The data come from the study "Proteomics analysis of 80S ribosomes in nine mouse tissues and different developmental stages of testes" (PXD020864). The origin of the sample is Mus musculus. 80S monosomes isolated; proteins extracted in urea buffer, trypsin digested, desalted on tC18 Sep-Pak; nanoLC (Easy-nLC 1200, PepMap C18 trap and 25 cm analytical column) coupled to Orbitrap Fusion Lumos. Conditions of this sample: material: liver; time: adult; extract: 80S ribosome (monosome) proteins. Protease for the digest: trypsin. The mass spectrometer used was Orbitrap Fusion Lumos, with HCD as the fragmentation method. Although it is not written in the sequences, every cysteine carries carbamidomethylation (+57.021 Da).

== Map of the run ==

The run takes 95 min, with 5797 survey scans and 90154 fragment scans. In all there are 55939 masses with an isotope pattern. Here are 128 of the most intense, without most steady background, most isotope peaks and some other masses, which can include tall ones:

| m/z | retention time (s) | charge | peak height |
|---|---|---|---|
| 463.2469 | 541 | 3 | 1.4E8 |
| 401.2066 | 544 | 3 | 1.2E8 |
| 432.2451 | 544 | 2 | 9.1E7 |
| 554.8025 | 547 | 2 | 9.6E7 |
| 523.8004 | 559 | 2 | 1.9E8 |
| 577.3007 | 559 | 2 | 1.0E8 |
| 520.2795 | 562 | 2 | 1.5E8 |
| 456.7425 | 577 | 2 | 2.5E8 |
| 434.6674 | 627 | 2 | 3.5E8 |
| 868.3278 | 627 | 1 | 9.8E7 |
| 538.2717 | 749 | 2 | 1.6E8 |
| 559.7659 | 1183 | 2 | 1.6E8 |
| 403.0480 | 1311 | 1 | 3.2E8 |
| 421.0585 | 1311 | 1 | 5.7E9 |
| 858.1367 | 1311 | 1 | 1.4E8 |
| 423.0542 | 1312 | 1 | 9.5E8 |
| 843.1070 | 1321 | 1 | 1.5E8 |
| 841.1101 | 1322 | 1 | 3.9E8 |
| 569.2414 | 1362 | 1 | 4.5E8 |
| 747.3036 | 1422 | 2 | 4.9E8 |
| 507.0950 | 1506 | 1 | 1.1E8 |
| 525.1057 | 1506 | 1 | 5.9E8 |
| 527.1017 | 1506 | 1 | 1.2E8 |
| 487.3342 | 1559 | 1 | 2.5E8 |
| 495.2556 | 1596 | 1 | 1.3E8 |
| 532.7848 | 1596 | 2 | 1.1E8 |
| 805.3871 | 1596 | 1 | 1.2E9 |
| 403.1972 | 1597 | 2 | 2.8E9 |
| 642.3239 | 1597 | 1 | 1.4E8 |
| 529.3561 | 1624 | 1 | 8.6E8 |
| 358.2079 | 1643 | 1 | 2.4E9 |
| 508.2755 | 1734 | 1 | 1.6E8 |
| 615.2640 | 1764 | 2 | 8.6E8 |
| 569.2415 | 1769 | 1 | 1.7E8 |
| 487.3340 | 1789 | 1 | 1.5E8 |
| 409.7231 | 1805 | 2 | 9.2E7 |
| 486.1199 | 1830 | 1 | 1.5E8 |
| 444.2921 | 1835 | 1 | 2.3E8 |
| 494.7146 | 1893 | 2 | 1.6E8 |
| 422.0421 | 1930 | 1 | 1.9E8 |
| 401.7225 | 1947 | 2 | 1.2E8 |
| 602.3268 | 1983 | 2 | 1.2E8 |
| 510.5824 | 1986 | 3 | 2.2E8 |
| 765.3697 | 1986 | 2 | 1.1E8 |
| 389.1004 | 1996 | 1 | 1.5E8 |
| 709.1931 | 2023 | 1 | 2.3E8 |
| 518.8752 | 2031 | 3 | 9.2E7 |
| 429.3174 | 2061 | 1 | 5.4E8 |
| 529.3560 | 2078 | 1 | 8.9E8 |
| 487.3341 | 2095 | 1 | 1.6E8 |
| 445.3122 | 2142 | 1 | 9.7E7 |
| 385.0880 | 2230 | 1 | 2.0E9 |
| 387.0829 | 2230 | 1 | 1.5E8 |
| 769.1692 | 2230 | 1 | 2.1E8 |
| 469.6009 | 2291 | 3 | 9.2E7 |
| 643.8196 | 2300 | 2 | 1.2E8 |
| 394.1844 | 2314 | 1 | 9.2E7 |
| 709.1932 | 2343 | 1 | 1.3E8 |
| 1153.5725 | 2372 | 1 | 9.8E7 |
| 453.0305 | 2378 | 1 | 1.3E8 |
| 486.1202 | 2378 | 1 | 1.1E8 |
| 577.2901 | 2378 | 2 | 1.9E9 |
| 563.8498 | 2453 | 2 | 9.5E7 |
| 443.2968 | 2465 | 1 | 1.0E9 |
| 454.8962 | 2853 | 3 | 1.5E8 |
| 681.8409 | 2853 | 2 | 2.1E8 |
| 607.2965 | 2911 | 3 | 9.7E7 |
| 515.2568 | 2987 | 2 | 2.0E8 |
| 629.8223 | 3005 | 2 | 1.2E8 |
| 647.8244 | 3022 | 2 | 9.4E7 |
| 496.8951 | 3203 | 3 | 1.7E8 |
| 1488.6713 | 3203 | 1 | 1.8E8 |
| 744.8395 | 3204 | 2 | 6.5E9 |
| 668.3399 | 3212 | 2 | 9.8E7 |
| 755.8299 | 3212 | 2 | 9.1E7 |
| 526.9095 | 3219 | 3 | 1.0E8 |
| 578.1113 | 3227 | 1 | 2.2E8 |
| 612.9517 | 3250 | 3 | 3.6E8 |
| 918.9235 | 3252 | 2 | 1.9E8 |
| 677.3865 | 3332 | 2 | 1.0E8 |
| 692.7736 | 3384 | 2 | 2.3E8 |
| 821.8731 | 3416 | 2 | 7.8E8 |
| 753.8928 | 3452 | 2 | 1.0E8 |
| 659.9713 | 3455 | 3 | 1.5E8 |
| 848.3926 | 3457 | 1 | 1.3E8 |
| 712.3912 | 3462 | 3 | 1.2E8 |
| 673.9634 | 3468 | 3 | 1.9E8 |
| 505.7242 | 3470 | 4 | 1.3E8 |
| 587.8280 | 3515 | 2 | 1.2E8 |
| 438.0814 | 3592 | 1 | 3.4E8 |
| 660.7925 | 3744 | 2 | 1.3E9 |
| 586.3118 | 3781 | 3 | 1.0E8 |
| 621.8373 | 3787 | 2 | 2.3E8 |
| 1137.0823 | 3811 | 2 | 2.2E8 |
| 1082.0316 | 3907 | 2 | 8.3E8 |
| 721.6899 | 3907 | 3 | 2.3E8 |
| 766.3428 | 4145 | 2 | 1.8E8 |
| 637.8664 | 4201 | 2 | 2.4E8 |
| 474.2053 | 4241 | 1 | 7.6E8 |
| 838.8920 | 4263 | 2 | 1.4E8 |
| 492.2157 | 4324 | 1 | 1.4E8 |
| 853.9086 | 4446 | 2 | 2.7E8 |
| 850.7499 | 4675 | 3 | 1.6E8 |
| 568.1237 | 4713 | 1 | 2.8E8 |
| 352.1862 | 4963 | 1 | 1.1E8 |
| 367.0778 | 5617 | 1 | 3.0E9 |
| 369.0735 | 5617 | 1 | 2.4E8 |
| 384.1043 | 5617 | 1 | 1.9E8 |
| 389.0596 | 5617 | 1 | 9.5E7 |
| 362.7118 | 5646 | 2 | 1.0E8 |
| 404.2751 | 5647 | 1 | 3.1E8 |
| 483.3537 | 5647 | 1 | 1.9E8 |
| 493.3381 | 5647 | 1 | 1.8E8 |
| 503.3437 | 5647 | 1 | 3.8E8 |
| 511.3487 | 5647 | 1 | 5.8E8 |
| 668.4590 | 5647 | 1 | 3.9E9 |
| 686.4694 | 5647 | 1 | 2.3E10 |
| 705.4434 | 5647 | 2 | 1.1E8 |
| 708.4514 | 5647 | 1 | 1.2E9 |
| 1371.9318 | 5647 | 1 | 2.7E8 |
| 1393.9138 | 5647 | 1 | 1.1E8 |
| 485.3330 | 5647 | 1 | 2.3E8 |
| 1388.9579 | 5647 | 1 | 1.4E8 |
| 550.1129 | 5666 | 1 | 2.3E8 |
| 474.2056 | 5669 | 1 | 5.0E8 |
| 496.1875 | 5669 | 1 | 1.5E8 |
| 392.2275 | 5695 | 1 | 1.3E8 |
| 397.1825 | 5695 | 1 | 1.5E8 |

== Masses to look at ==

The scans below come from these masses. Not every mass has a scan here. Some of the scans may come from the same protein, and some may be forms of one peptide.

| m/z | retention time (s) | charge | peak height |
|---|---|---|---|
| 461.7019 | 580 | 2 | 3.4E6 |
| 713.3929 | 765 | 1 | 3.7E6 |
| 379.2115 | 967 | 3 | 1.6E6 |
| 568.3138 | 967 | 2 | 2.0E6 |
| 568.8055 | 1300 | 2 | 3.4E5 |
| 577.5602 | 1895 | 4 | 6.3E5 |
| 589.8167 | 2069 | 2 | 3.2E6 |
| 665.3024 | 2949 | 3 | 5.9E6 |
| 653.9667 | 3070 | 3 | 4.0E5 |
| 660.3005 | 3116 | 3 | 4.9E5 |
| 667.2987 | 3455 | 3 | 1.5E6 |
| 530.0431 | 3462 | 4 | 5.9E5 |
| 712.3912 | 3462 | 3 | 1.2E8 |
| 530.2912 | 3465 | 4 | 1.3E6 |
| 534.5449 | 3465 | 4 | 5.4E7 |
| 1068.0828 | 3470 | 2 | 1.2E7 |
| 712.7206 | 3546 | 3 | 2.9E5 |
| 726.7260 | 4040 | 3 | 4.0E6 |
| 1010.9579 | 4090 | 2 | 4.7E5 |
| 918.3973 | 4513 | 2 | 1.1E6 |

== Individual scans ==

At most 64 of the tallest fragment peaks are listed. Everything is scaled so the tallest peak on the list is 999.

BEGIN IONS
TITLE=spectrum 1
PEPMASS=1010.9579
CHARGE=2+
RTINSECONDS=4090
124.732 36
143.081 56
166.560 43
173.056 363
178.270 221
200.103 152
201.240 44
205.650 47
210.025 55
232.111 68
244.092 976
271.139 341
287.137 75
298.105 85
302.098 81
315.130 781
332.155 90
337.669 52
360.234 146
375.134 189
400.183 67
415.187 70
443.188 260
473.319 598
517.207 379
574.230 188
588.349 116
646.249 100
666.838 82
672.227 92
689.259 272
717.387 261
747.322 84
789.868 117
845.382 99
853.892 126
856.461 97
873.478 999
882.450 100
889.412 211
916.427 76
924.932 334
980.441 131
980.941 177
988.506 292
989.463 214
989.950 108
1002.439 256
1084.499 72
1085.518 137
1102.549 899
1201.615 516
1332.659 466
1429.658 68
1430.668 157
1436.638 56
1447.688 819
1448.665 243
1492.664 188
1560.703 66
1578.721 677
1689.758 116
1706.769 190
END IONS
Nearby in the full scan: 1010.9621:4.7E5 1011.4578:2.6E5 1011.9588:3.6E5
Candidates:
  [+43.0058]-EAAQMDMVNDGVEDLRGK, probability 90%
Source protein: Glutathione S-transferase P 1 (Gstp1, P19157)
Assignments:
- y3+, 360.234
- y4+, 473.319
- y5+, 588.349
- y6+, 717.387
- y8+, 873.478
- y9+, 988.506
- y10+, 1102.549
- y11+, 1201.615
- y12+, 1332.659
- y12++, 666.838
- y13+, 1447.688
- y14+, 1578.721
- y14++, 789.868
- y15+, 1706.769
- y15++, 853.892
- y16++, 889.412
- y17++, 924.932
- b1+, 173.056
- b2+, 244.092
- b3+, 315.130
- b4+, 443.188
- b5+, 574.230
- b6+, 689.259
- y10-NH3+, 1085.518
- y13-NH3+, 1430.668
- y14-H2O+, 1560.703
- y15-NH3+, 1689.758
- y15-NH3++, 845.382
- y17-NH3++, 916.427
- b6-NH3+, 672.227
- a3+, 287.137
- precursor-NH3++, 1002.439
- internal-AA, 143.081
- internal-AQ, 200.103
- internal-AAQ, 271.139
- internal-QMD, 375.134

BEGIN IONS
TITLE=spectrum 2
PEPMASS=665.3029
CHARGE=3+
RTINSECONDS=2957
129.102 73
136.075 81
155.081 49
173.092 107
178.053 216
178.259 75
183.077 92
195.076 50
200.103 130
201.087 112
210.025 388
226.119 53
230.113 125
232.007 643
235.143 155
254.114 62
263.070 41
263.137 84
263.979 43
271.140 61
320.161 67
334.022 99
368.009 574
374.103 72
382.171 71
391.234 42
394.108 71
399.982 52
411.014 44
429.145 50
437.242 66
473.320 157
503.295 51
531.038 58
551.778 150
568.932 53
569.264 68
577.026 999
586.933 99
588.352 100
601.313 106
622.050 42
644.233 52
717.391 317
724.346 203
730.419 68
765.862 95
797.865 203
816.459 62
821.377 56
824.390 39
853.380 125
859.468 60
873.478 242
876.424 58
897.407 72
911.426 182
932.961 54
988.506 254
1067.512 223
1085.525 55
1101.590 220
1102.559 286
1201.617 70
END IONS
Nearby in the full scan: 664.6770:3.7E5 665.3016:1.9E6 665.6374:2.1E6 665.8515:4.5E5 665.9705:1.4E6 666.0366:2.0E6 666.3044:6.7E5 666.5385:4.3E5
Compared with scan 1, the neutral mass is about 27.01 Da lighter. Shared peaks include that scan's y4+, y5+, y6+, y8+, y9+, y10+ and y11+.
Candidates:
  EAAQM[+15.9949]DMVNDGVEDLRGK, probability 98%
Source protein: Glutathione S-transferase P 1 (Gstp1, P19157)
Assignments:
- y4+, 473.320
- y5+, 588.352
- y6+, 717.391
- y7+, 816.459
- y8+, 873.478
- y8++, 437.242
- y9+, 988.506
- y10+, 1102.559
- y10++, 551.778
- y11+, 1201.617
- y11++, 601.313
- y13++, 724.346
- y14++, 797.865
- y16++, 897.407
- b2+, 201.087
- y1-H2O+, 129.102
- y10-NH3+, 1085.525
- y14-CH4SO++, 765.862
- y15-NH3++, 853.380
- b2-H2O+, 183.077
- b3-H2O+, 254.114
- b4-H2O+, 382.171
- b6-H2O+, 644.233
- a2+, 173.092
- internal-AAQ, 271.140
- internal-M[+15.9949]DM, 394.108
Apparently also in the isolation window: TQLEENISQLR, 2+, precursor 665.85. Ions: b2+ 230.113, y4+ 503.295, y6+ 730.419, y7+ 859.468, y9+ 1101.590

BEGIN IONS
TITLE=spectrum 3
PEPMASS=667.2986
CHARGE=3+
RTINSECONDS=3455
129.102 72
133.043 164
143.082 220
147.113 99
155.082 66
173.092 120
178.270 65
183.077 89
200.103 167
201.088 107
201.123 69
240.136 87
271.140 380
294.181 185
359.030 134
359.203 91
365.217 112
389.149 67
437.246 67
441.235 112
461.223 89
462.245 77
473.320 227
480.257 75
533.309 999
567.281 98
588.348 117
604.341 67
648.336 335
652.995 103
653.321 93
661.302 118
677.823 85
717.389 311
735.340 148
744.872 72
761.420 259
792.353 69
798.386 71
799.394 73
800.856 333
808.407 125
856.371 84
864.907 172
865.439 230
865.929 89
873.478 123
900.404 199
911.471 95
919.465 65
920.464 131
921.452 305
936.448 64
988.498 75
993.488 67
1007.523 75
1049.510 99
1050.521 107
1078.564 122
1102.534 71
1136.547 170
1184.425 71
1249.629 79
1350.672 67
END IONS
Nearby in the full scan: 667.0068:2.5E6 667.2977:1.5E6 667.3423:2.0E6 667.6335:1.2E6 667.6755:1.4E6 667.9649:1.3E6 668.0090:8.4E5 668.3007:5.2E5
Relative to scan 2, the neutral mass is about 5.99 Da heavier. Recurring here: scan 2's b2+, y4+, y5+, y6+, y8+, y8++, y9+ and y10+. Shifted by that mass, divided by the ion's charge: that scan's y14++ to 800.856, y16++ to 900.404.
Candidates:
  EAAQMDMVNDGVEDLRGK with a sodium ion in place of a proton (+21.982 Da) (unlocalised), probability 90%
Source protein: Glutathione S-transferase P 1 (Gstp1, P19157)
Assignments:
- y1+, 147.113
- y4+, 473.320
- y5+, 588.348
- y6+, 717.389
- y6++, 359.203
- y8+, 873.478
- y8++, 437.246
- y9+, 988.498
- y10+, 1102.534
- y13++, 735.340
- y14++, 800.856
- y16++, 900.404
- b2+, 201.088
- b11+, 1184.425
- y1-H2O+, 129.102
- y14-NH3++, 792.353
- y15-NH3++, 856.371
- b2-H2O+, 183.077
- a2+, 173.092
- precursor-H2O+++, 661.302
- internal-AAQ, 271.140

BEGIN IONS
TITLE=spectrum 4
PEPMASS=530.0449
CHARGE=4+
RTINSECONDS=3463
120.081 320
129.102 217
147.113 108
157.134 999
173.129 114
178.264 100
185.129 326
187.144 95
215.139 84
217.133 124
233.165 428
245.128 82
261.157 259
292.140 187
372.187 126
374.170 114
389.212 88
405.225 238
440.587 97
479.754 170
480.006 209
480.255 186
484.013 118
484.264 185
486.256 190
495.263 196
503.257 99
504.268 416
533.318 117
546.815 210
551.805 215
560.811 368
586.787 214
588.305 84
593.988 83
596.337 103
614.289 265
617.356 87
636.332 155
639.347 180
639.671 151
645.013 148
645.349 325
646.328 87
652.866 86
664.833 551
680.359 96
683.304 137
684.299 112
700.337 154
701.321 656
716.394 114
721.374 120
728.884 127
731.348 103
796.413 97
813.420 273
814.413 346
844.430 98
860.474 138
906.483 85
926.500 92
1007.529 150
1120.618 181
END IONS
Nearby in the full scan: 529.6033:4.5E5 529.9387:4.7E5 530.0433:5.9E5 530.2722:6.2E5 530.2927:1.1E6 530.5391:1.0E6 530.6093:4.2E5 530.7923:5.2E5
Candidates:
  ALPGHLKPFETLLS[-18.0106]QNQGGK, probability 40%
  anything else, probability 60%
Source protein: Glutathione S-transferase P 1 (Gstp1, P19157) (or a close relative), if the peptide is right
Assignments:
- y1+, 147.113
- y3+, 261.157
- y4+, 389.212
- y5+, 503.257
- y7+, 700.337
- y8+, 813.420
- y9+, 926.500
- y18+++, 645.013
- y18++++, 484.013
- b2+, 185.129
- b11++, 596.337
- b12++, 652.866
- y1-H2O+, 129.102
- y4-NH3+, 372.187
- y6-NH3+, 614.289
- y7-NH3+, 683.304
- a2+, 157.134
- internal-PGH, 292.140
- internal-PFE, 374.170
- internal-LPGH, 405.225
- internal-PGHLK, 533.318
- internal-PFETL, 588.305
- imm(F), 120.081
- y18++++ 13C, 484.264
- y18+++ 13C, 645.349

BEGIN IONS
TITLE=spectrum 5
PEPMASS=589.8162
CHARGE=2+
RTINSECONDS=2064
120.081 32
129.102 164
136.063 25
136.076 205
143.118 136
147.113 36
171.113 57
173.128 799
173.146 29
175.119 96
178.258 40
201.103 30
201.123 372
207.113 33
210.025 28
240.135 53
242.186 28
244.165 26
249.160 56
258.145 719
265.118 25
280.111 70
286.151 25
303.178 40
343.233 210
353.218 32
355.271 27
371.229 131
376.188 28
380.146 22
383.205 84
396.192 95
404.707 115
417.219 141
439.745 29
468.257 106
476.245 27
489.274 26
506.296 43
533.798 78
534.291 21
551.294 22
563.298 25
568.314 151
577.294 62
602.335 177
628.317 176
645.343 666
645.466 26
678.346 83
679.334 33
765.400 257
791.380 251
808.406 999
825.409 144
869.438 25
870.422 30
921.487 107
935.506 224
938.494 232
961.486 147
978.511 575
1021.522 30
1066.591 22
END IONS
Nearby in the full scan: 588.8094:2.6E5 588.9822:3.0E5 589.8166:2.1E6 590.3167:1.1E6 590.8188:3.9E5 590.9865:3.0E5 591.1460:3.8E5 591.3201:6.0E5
Candidates:
  SLGLYGK[+43.0058]NQR, probability 90%
Source protein: Glutathione S-transferase P 1 (Gstp1, P19157) (or a close relative)
Assignments:
- y1+, 175.119
- y2+, 303.178
- y3+, 417.219
- y5+, 645.343
- y6+, 808.406
- y6++, 404.707
- y7+, 921.487
- y8+, 978.511
- b2+, 201.123
- b3+, 258.145
- b4+, 371.229
- b5+, 534.291
- y2-NH3+, 286.151
- y5-NH3+, 628.317
- y6-NH3+, 791.380
- y6-NH3++, 396.192
- y8-NH3+, 961.486
- b3-H2O+, 240.135
- b4-H2O+, 353.218
- a2+, 173.128
- a4+, 343.233
- a5+, 506.296
- internal-LG-CO, 143.118
- internal-LG, 171.113
- imm(Y), 136.076

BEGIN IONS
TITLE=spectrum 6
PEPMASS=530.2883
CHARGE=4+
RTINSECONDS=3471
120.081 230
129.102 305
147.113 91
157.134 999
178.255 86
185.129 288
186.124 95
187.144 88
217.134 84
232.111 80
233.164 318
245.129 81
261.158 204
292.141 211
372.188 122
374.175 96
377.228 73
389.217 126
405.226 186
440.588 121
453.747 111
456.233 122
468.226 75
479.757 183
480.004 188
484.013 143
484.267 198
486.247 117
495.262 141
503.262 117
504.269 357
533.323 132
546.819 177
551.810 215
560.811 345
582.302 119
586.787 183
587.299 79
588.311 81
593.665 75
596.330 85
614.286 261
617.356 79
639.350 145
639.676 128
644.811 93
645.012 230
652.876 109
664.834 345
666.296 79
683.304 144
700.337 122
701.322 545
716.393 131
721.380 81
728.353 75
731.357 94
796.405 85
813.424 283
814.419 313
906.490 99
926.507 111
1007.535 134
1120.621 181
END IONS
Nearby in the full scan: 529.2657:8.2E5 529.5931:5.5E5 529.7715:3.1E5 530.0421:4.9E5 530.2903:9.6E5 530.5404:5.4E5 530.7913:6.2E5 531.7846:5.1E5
Candidates:
  ALPGHLKPFETLLSQ[-17.0265]NQGGK, probability 30%
  ALPGHLKPFETLLSQN[-17.0265]QGGK, probability 10%
  anything else, probability 60%
Localization is not certain.
Source protein: Glutathione S-transferase P 1 (Gstp1, P19157) (or a close relative), if the peptide is right
Assignments (best match):
- y1+, 147.113
- y3+, 261.158
- y4+, 389.217
- y5+, 503.262
- y6+, 614.286
- y7+, 701.322
- y8+, 814.419
- b2+, 185.129
- b11++, 596.330
- b12++, 652.876
- y1-H2O+, 129.102
- y2-H2O+, 186.124
- y4-NH3+, 372.188
- y7-H2O+, 683.304
- y8-H2O+, 796.405
- y15-NH3++, 813.424
- a2+, 157.134
- internal-PGH, 292.141
- internal-PFE, 374.175
- internal-LPGH, 405.226
- internal-PGHLK, 533.323
- imm(F), 120.081

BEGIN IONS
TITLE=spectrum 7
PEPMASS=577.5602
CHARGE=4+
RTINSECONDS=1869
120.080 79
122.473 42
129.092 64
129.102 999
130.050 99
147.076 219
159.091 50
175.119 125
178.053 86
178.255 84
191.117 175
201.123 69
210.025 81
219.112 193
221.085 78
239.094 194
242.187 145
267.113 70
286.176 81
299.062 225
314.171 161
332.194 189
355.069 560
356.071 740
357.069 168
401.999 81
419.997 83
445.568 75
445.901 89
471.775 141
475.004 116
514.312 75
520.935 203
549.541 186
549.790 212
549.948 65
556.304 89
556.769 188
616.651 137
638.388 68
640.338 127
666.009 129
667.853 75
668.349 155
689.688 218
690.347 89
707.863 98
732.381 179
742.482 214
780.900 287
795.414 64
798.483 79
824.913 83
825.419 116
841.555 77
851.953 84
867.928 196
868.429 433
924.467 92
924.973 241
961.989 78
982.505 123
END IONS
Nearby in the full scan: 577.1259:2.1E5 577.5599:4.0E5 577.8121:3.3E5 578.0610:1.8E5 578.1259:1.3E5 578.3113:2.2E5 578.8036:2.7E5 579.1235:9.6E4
Candidates:
  IKAFLSSPEHVNRPINGN[+0.9840]GKQ, probability 60%
  IKAFLSSPEHVNRPIN[+0.9840]GNGKQ, probability 30%
Localization is not certain.
Source protein: Glutathione S-transferase P 1 (Gstp1, P19157) (or a close relative)
Assignments (best match):
- y1+, 147.076
- y3+, 332.194
- y10++, 549.790
- y12++, 667.853
- y12+++, 445.568
- y13++, 732.381
- y14++, 780.900
- y14+++, 520.935
- y15+++, 549.948
- y16++, 867.928
- y17++, 924.467
- y17+++, 616.651
- b2+, 242.187
- y1-NH3+, 130.050
- imm(F), 120.080
- y12+++ 13C, 445.901

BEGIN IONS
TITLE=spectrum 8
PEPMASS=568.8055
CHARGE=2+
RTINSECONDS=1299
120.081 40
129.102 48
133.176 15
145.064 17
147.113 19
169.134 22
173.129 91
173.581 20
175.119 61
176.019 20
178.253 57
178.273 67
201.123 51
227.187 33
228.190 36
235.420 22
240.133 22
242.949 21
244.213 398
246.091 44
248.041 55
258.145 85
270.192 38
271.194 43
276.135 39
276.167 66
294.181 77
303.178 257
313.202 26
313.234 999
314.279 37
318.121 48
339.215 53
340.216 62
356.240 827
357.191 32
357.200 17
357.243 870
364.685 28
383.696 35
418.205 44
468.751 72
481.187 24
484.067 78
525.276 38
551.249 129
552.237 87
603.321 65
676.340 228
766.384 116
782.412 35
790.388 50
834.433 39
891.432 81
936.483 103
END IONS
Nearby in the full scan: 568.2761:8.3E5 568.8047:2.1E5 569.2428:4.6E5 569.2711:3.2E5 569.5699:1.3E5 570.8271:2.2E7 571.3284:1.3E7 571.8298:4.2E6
Relative to scan 5, this peptide measures about 42.02 Da lighter. Shared peaks include scan 5's b2+, b3+, y1+ and y2+. Shifted by that mass, divided by the ion's charge: that scan's y5+ to 603.321, y6+ to 766.384, y6++ to 383.696, y8+ to 936.483.
Candidates:
  SLGLYGKN[+0.9840]QR, probability 99%
Source protein: Glutathione S-transferase P 1 (Gstp1, P19157) (or a close relative)
Assignments:
- y1+, 175.119
- y2+, 303.178
- y3+, 418.205
- y5+, 603.321
- y6+, 766.384
- y6++, 383.696
- y8+, 936.483
- y8++, 468.751
- b2+, 201.123
- b3+, 258.145
- b8+, 834.433
- b3-H2O+, 240.133
- a2+, 173.129

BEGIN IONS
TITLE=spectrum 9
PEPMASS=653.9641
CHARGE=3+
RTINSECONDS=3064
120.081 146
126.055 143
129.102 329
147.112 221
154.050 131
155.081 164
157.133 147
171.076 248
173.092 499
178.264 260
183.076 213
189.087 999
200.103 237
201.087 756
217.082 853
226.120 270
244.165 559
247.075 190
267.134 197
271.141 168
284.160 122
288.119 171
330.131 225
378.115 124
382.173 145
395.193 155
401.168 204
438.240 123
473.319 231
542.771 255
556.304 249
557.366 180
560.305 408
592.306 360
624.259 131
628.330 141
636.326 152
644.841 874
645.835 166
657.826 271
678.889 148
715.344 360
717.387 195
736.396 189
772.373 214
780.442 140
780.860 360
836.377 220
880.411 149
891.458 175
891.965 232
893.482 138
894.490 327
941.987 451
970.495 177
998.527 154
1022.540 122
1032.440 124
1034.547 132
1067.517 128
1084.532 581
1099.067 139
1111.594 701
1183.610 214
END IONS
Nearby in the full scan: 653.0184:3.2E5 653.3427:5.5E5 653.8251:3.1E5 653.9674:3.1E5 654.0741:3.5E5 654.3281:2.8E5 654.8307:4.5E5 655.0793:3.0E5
Against scan 2, this peptide measures about 34.02 Da lighter. Recurring here: that scan's b2+, y4+ and y6+. Shifted by that mass, divided by the ion's charge: that scan's y14++ to 780.860, y16++ to 880.411.
Candidates:
  EAAQMDMVND[-18.0106]GVEDLRGK, probability 80%
  anything else, probability 20%
Source protein: Glutathione S-transferase P 1 (Gstp1, P19157), if the peptide is right
Assignments:
- y1+, 147.112
- y4+, 473.319
- y6+, 717.387
- y9+, 970.495
- y10+, 1084.532
- y10++, 542.771
- y11+, 1183.610
- y11++, 592.306
- y12++, 657.826
- y13++, 715.344
- y14++, 780.860
- y16++, 880.411
- b2+, 201.087
- y1-H2O+, 129.102
- y10-NH3+, 1067.517
- y15-NH3++, 836.377
- b2-H2O+, 183.076
- b4-H2O+, 382.173
- a2+, 173.092
- internal-AAQ, 271.141
- internal-MDM, 378.115
- internal-GVED, 401.168

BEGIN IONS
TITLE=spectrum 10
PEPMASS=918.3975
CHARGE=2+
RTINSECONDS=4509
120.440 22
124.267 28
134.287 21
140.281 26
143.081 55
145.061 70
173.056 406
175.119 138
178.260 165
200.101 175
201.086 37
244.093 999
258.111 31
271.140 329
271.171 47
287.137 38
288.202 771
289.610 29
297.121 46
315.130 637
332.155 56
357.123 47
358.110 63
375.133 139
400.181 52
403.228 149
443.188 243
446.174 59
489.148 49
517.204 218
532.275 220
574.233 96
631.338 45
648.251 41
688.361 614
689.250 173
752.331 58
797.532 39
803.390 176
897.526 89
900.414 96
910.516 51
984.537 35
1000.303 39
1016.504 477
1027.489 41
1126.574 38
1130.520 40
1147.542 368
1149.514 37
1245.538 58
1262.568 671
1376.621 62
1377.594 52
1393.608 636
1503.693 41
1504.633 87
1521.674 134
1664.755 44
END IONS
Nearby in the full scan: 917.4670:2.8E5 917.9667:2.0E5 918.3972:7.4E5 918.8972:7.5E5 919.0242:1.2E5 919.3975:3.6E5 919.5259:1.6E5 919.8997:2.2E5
Relative to scan 1, the neutral mass is about 185.12 Da lighter. Shared peaks include that scan's b1+, b2+, b3+, b4+, b5+ and b6+. Moved by the same mass: that scan's y3+ to 175.119 (y1+ here), y4+ to 288.202 (y2+ here), y5+ to 403.228 (y3+ here), y6+ to 532.275 (y4+ here), y8+ to 688.361 (y6+ here).
Candidates:
  [+43.0058]-EAAQMDMVNDGVEDLR, probability 90%
Source protein: Glutathione S-transferase P 1 (Gstp1, P19157)
Assignments:
- y1+, 175.119
- y2+, 288.202
- y3+, 403.228
- y4+, 532.275
- y5+, 631.338
- y6+, 688.361
- y7+, 803.390
- y9+, 1016.504
- y10+, 1147.542
- y11+, 1262.568
- y12+, 1393.608
- y13+, 1521.674
- b1+, 173.056
- b2+, 244.093
- b3+, 315.130
- b4+, 443.188
- b5+, 574.233
- b6+, 689.250
- y8-NH3+, 900.414
- y10-NH3+, 1130.520
- y11-NH3+, 1245.538
- y13-NH3+, 1504.633
- y13-H2O++, 752.331
- b3-H2O+, 297.121
- a1+, 145.061
- a3+, 287.137
- internal-AA, 143.081
- internal-AQ, 200.101
- internal-AAQ, 271.140
- internal-QMD, 375.133
- internal-AQMD, 446.174

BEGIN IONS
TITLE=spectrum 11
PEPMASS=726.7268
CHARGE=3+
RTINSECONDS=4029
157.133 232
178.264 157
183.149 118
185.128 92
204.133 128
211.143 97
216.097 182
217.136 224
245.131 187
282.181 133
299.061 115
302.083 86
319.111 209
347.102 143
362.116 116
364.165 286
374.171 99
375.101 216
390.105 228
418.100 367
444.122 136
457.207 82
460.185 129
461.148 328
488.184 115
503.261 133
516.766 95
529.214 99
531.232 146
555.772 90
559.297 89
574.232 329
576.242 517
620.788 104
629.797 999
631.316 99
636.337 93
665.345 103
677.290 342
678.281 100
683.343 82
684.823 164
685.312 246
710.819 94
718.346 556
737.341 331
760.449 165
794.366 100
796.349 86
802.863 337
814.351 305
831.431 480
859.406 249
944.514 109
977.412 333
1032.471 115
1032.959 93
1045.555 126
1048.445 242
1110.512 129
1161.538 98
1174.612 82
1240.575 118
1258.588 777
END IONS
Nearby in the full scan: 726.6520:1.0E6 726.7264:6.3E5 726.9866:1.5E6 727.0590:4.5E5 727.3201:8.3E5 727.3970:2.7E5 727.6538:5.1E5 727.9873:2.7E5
Candidates:
  ALPGHLK[+43.0058]PFETLLSQNQGGK, probability 75%
  [+43.0058]-ALPGHLKPFETLLSQNQGGK, probability 5%
  anything else, probability 20%
Localization is not certain.
Source protein: Glutathione S-transferase P 1 (Gstp1, P19157) (or a close relative)
Assignments (best match):
- y2+, 204.133
- y5+, 503.261
- y6+, 631.316
- y7+, 718.346
- y8+, 831.431
- y9+, 944.514
- y10+, 1045.555
- y11+, 1174.612
- b2+, 185.128
- b3+, 282.181
- b7+, 760.449
- a2+, 157.133

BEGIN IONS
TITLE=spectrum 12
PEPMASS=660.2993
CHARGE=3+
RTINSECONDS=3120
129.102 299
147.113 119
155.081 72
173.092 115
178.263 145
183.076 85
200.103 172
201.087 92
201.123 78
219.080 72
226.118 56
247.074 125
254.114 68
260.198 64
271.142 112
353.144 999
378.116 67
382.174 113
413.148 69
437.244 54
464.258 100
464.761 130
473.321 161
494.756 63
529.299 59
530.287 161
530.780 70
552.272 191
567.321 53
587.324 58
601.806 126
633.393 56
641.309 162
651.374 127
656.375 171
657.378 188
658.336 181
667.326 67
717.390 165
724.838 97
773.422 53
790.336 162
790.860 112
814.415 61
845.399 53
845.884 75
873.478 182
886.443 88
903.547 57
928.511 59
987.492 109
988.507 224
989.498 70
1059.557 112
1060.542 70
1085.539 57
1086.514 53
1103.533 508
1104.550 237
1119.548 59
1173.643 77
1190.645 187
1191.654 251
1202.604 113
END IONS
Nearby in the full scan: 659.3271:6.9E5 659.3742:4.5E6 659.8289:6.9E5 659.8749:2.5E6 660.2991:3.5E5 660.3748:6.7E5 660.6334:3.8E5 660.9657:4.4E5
Relative to scan 2, the neutral mass is about 15.01 Da lighter. Shared peaks include scan 2's b2+, y4+, y6+, y8+, y8++ and y9+.
Candidates:
  EAAQMDMVN[+0.9840]DGVEDLRGK, probability 99%
Source protein: Glutathione S-transferase P 1 (Gstp1, P19157)
Assignments:
- y1+, 147.113
- y4+, 473.321
- y6+, 717.390
- y8+, 873.478
- y8++, 437.244
- y9+, 988.507
- y9++, 494.756
- y10+, 1103.533
- y10++, 552.272
- y11+, 1202.604
- y11++, 601.806
- y12++, 667.326
- y13++, 724.838
- b2+, 201.087
- y1-H2O+, 129.102
- y10-NH3+, 1086.514
- b2-H2O+, 183.076
- b3-H2O+, 254.114
- b4-H2O+, 382.174
- a2+, 173.092
- internal-AAQ, 271.142
- internal-MDM, 378.116

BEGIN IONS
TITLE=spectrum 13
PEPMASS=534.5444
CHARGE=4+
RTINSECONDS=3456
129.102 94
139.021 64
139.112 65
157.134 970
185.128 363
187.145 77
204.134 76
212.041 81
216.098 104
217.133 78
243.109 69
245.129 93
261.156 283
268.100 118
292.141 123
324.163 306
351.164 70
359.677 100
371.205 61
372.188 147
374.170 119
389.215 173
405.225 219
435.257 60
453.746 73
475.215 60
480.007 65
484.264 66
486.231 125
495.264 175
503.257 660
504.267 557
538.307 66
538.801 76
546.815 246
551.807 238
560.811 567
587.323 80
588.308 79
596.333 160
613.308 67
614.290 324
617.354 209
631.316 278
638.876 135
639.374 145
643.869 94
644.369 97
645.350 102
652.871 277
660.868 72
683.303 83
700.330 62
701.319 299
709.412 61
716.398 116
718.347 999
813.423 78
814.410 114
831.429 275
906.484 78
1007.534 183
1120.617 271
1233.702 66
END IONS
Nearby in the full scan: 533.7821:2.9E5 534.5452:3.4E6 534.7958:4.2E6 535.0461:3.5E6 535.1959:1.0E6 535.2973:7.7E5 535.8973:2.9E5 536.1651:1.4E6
Candidates:
  ALPGHLKPFETLLSQNQGGK, probability 90%
Source protein: Glutathione S-transferase P 1 (Gstp1, P19157) (or a close relative)
Assignments:
- y2+, 204.134
- y3+, 261.156
- y4+, 389.215
- y5+, 503.257
- y6+, 631.316
- y7+, 718.347
- y7++, 359.677
- y8+, 831.429
- b2+, 185.128
- b11++, 596.333
- b12++, 652.871
- b13++, 709.412
- y1-H2O+, 129.102
- y4-H2O+, 371.205
- y4-NH3+, 372.188
- y5-NH3+, 486.231
- y6-NH3+, 614.290
- y7-NH3+, 701.319
- y7-NH3++, 351.164
- y8-H2O+, 813.423
- y8-NH3+, 814.410
- b11-H2O++, 587.323
- b12-H2O++, 643.869
- a2+, 157.134
- internal-SQ, 216.098
- internal-PF-CO, 217.133
- internal-QN, 243.109
- internal-PF, 245.129
- internal-PGH, 292.141
- internal-PFE, 374.170
- internal-LPGH, 405.225
- internal-PFET, 475.215
- b12-H2O++ 13C, 644.369

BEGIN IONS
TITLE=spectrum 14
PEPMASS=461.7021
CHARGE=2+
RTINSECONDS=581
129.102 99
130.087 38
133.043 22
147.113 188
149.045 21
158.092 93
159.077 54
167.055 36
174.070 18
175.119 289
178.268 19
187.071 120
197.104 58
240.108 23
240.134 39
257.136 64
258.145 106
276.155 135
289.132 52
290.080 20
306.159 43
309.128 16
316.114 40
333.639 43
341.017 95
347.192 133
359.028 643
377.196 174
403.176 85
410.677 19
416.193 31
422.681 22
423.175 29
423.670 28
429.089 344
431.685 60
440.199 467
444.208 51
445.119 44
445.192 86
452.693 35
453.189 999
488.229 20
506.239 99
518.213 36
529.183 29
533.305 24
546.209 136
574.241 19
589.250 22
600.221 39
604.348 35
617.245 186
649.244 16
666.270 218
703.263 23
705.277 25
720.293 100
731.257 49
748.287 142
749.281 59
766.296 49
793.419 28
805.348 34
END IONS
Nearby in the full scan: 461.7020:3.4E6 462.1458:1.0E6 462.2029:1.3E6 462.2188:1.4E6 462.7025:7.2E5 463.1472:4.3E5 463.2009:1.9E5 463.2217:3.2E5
Candidates:
  [+43.0058]-GRCEAMR, probability 85%
  anything else, probability 15%
Source protein: Glutathione S-transferase P 1 (Gstp1, P19157) (or a close relative)
Assignments:
- y1+, 175.119
- y2+, 306.159
- y3+, 377.196
- y4+, 506.239
- y5+, 666.270
- y5++, 333.639
- b2+, 257.136
- b4+, 546.209
- b5+, 617.245
- b5++, 309.128
- b6+, 748.287
- y1-NH3+, 158.092
- y2-NH3+, 289.132
- y4-H2O+, 488.229
- y5-NH3+, 649.244
- y6-NH3+, 805.348
- y6-NH3++, 403.176
- b2-NH3+, 240.108
- b4-NH3+, 529.183
- b5-NH3+, 600.221
- b6-NH3+, 731.257
- a4+, 518.213
- a5+, 589.250
- a6+, 720.293
- precursor-H2O++, 452.693
- precursor-NH3++, 453.189
- internal-CE, 290.080
- imm(C(cam)), 133.043

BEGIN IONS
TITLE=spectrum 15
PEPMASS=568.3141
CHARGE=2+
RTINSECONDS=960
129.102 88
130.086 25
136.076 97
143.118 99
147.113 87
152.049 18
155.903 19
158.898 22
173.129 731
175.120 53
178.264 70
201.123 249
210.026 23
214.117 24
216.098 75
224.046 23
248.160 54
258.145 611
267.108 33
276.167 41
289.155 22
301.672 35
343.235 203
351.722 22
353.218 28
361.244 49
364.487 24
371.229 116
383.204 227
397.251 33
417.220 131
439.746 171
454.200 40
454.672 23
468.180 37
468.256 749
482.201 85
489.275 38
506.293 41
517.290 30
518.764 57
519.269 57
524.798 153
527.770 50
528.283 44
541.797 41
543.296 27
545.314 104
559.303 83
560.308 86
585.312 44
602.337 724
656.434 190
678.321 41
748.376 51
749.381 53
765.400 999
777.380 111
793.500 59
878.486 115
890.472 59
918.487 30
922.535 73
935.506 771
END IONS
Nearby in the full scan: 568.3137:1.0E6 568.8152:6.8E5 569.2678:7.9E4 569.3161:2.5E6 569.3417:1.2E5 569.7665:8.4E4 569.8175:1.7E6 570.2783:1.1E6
Relative to scan 8, the neutral mass is about 0.98 Da lighter. Shared peaks include that scan's b2+, b3+ and y1+. Shifted by that mass, divided by the ion's charge: scan 8's y3+ to 417.220, y5+ to 602.337, y6+ to 765.400, y6++ to 383.204, y8+ to 935.506.
Candidates:
  SLGLYGKNQR, probability 99%
Source protein: Glutathione S-transferase P 1 (Gstp1, P19157) (or a close relative)
Assignments:
- y1+, 175.120
- y3+, 417.220
- y4+, 545.314
- y5+, 602.337
- y5++, 301.672
- y6+, 765.400
- y6++, 383.204
- y7+, 878.486
- y7++, 439.746
- y8+, 935.506
- y8++, 468.256
- y9++, 524.798
- b2+, 201.123
- b3+, 258.145
- b4+, 371.229
- y4-NH3+, 528.283
- y5-NH3+, 585.312
- y6-NH3+, 748.376
- y8-NH3+, 918.487
- b4-H2O+, 353.218
- a2+, 173.129
- a4+, 343.235
- precursor-H2O++, 559.303
- imm(Y), 136.076

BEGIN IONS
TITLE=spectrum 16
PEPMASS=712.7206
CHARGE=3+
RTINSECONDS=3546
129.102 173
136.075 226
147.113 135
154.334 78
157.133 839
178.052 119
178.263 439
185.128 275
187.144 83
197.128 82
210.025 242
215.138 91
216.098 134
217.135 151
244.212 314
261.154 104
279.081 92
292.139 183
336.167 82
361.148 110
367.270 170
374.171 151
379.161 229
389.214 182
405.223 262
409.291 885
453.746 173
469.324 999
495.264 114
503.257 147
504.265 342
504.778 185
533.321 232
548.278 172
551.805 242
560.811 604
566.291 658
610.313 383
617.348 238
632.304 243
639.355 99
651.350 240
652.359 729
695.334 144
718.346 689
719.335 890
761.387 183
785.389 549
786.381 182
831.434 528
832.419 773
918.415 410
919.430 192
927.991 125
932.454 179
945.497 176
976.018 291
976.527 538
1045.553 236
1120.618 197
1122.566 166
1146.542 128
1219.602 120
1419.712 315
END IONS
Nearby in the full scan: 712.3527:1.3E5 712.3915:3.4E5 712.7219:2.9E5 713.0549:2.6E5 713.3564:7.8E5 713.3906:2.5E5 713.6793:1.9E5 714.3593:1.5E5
Compared with scan 13, this peptide measures about 0.99 Da heavier. Recurring here: that scan's b2+, y3+, y4+ and y5+. Shifted by that mass: scan 13's y6+ to 632.304, y7+ to 719.335, y8+ to 832.419.
Candidates:
  ALPGHLKPFETLLSQ[+0.9840]NQGGK, probability 80%
  ALPGHLKPFETLLSQN[+0.9840]QGGK, probability 15%
Localization is not certain.
Source protein: Glutathione S-transferase P 1 (Gstp1, P19157) (or a close relative)
Assignments (best match):
- y1+, 147.113
- y3+, 261.154
- y4+, 389.214
- y5+, 503.257
- y6+, 632.304
- y7+, 719.335
- y8+, 832.419
- y9+, 945.497
- y13+, 1419.712
- y17++, 927.991
- y18++, 976.527
- y18+++, 651.350
- b2+, 185.128
- y1-H2O+, 129.102
- a2+, 157.133
- internal-PGH, 292.139
- internal-PFE, 374.171
- internal-LPGH, 405.223
- internal-PGHLK, 533.321

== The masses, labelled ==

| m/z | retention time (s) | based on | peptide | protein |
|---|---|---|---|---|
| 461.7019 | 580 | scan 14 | [+43.0058]-GRCEAMR | Gstp1 (or a close relative) |
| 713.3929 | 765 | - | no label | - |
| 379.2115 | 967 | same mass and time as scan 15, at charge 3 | SLGLYGKNQR | Gstp1 (or a close relative) |
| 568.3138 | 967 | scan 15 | SLGLYGKNQR | Gstp1 (or a close relative) |
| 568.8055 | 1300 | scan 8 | SLGLYGKN[+0.9840]QR | Gstp1 (or a close relative) |
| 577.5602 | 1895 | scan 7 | IKAFLSSPEHVNRPINGN[+0.9840]GKQ (site uncertain) | Gstp1 (or a close relative) |
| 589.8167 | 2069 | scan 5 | SLGLYGK[+43.0058]NQR | Gstp1 (or a close relative) |
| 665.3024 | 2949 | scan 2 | EAAQM[+15.9949]DMVNDGVEDLRGK | Gstp1 |
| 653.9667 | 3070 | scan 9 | EAAQMDMVND[-18.0106]GVEDLRGK (uncertain) | Gstp1, if the peptide is right |
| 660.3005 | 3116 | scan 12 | EAAQMDMVN[+0.9840]DGVEDLRGK | Gstp1 |
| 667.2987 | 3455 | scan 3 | EAAQMDMVNDGVEDLRGK, carrying a sodium ion in place of a proton (+21.982 Da) at an undetermined site | Gstp1 |
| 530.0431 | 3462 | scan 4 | ALPGHLKPFETLLS[-18.0106]QNQGGK (only a guess) | Gstp1 (or a close relative), if the peptide is right |
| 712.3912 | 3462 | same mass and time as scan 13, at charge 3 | ALPGHLKPFETLLSQNQGGK | Gstp1 (or a close relative) |
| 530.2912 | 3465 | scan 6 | ALPGHLKPFETLLSQ[-17.0265]NQGGK (only a guess) | Gstp1 (or a close relative), if the peptide is right |
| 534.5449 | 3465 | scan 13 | ALPGHLKPFETLLSQNQGGK | Gstp1 (or a close relative) |
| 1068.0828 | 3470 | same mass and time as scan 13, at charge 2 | ALPGHLKPFETLLSQNQGGK | Gstp1 (or a close relative) |
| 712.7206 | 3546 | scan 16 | ALPGHLKPFETLLSQ[+0.9840]NQGGK (site uncertain) | Gstp1 (or a close relative) |
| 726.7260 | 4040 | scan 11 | ALPGHLK[+43.0058]PFETLLSQNQGGK (site uncertain) | Gstp1 (or a close relative) |
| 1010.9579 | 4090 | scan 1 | [+43.0058]-EAAQMDMVNDGVEDLRGK | Gstp1 |
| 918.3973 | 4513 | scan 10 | [+43.0058]-EAAQMDMVNDGVEDLR | Gstp1 |

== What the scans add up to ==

- Scans 1, 2, 3, 5, 7, 8, 10, 11, 12, 13, 14, 15 and 16: 6 peptides of Glutathione S-transferase P 1 (Gstp1, P19157). These scans cover residues 13-19, 76-103, 122-141 and 190-210 of its 210 residues. 4 of the peptides could also come from a close relative. Scans 4, 6 and 9 may belong here too.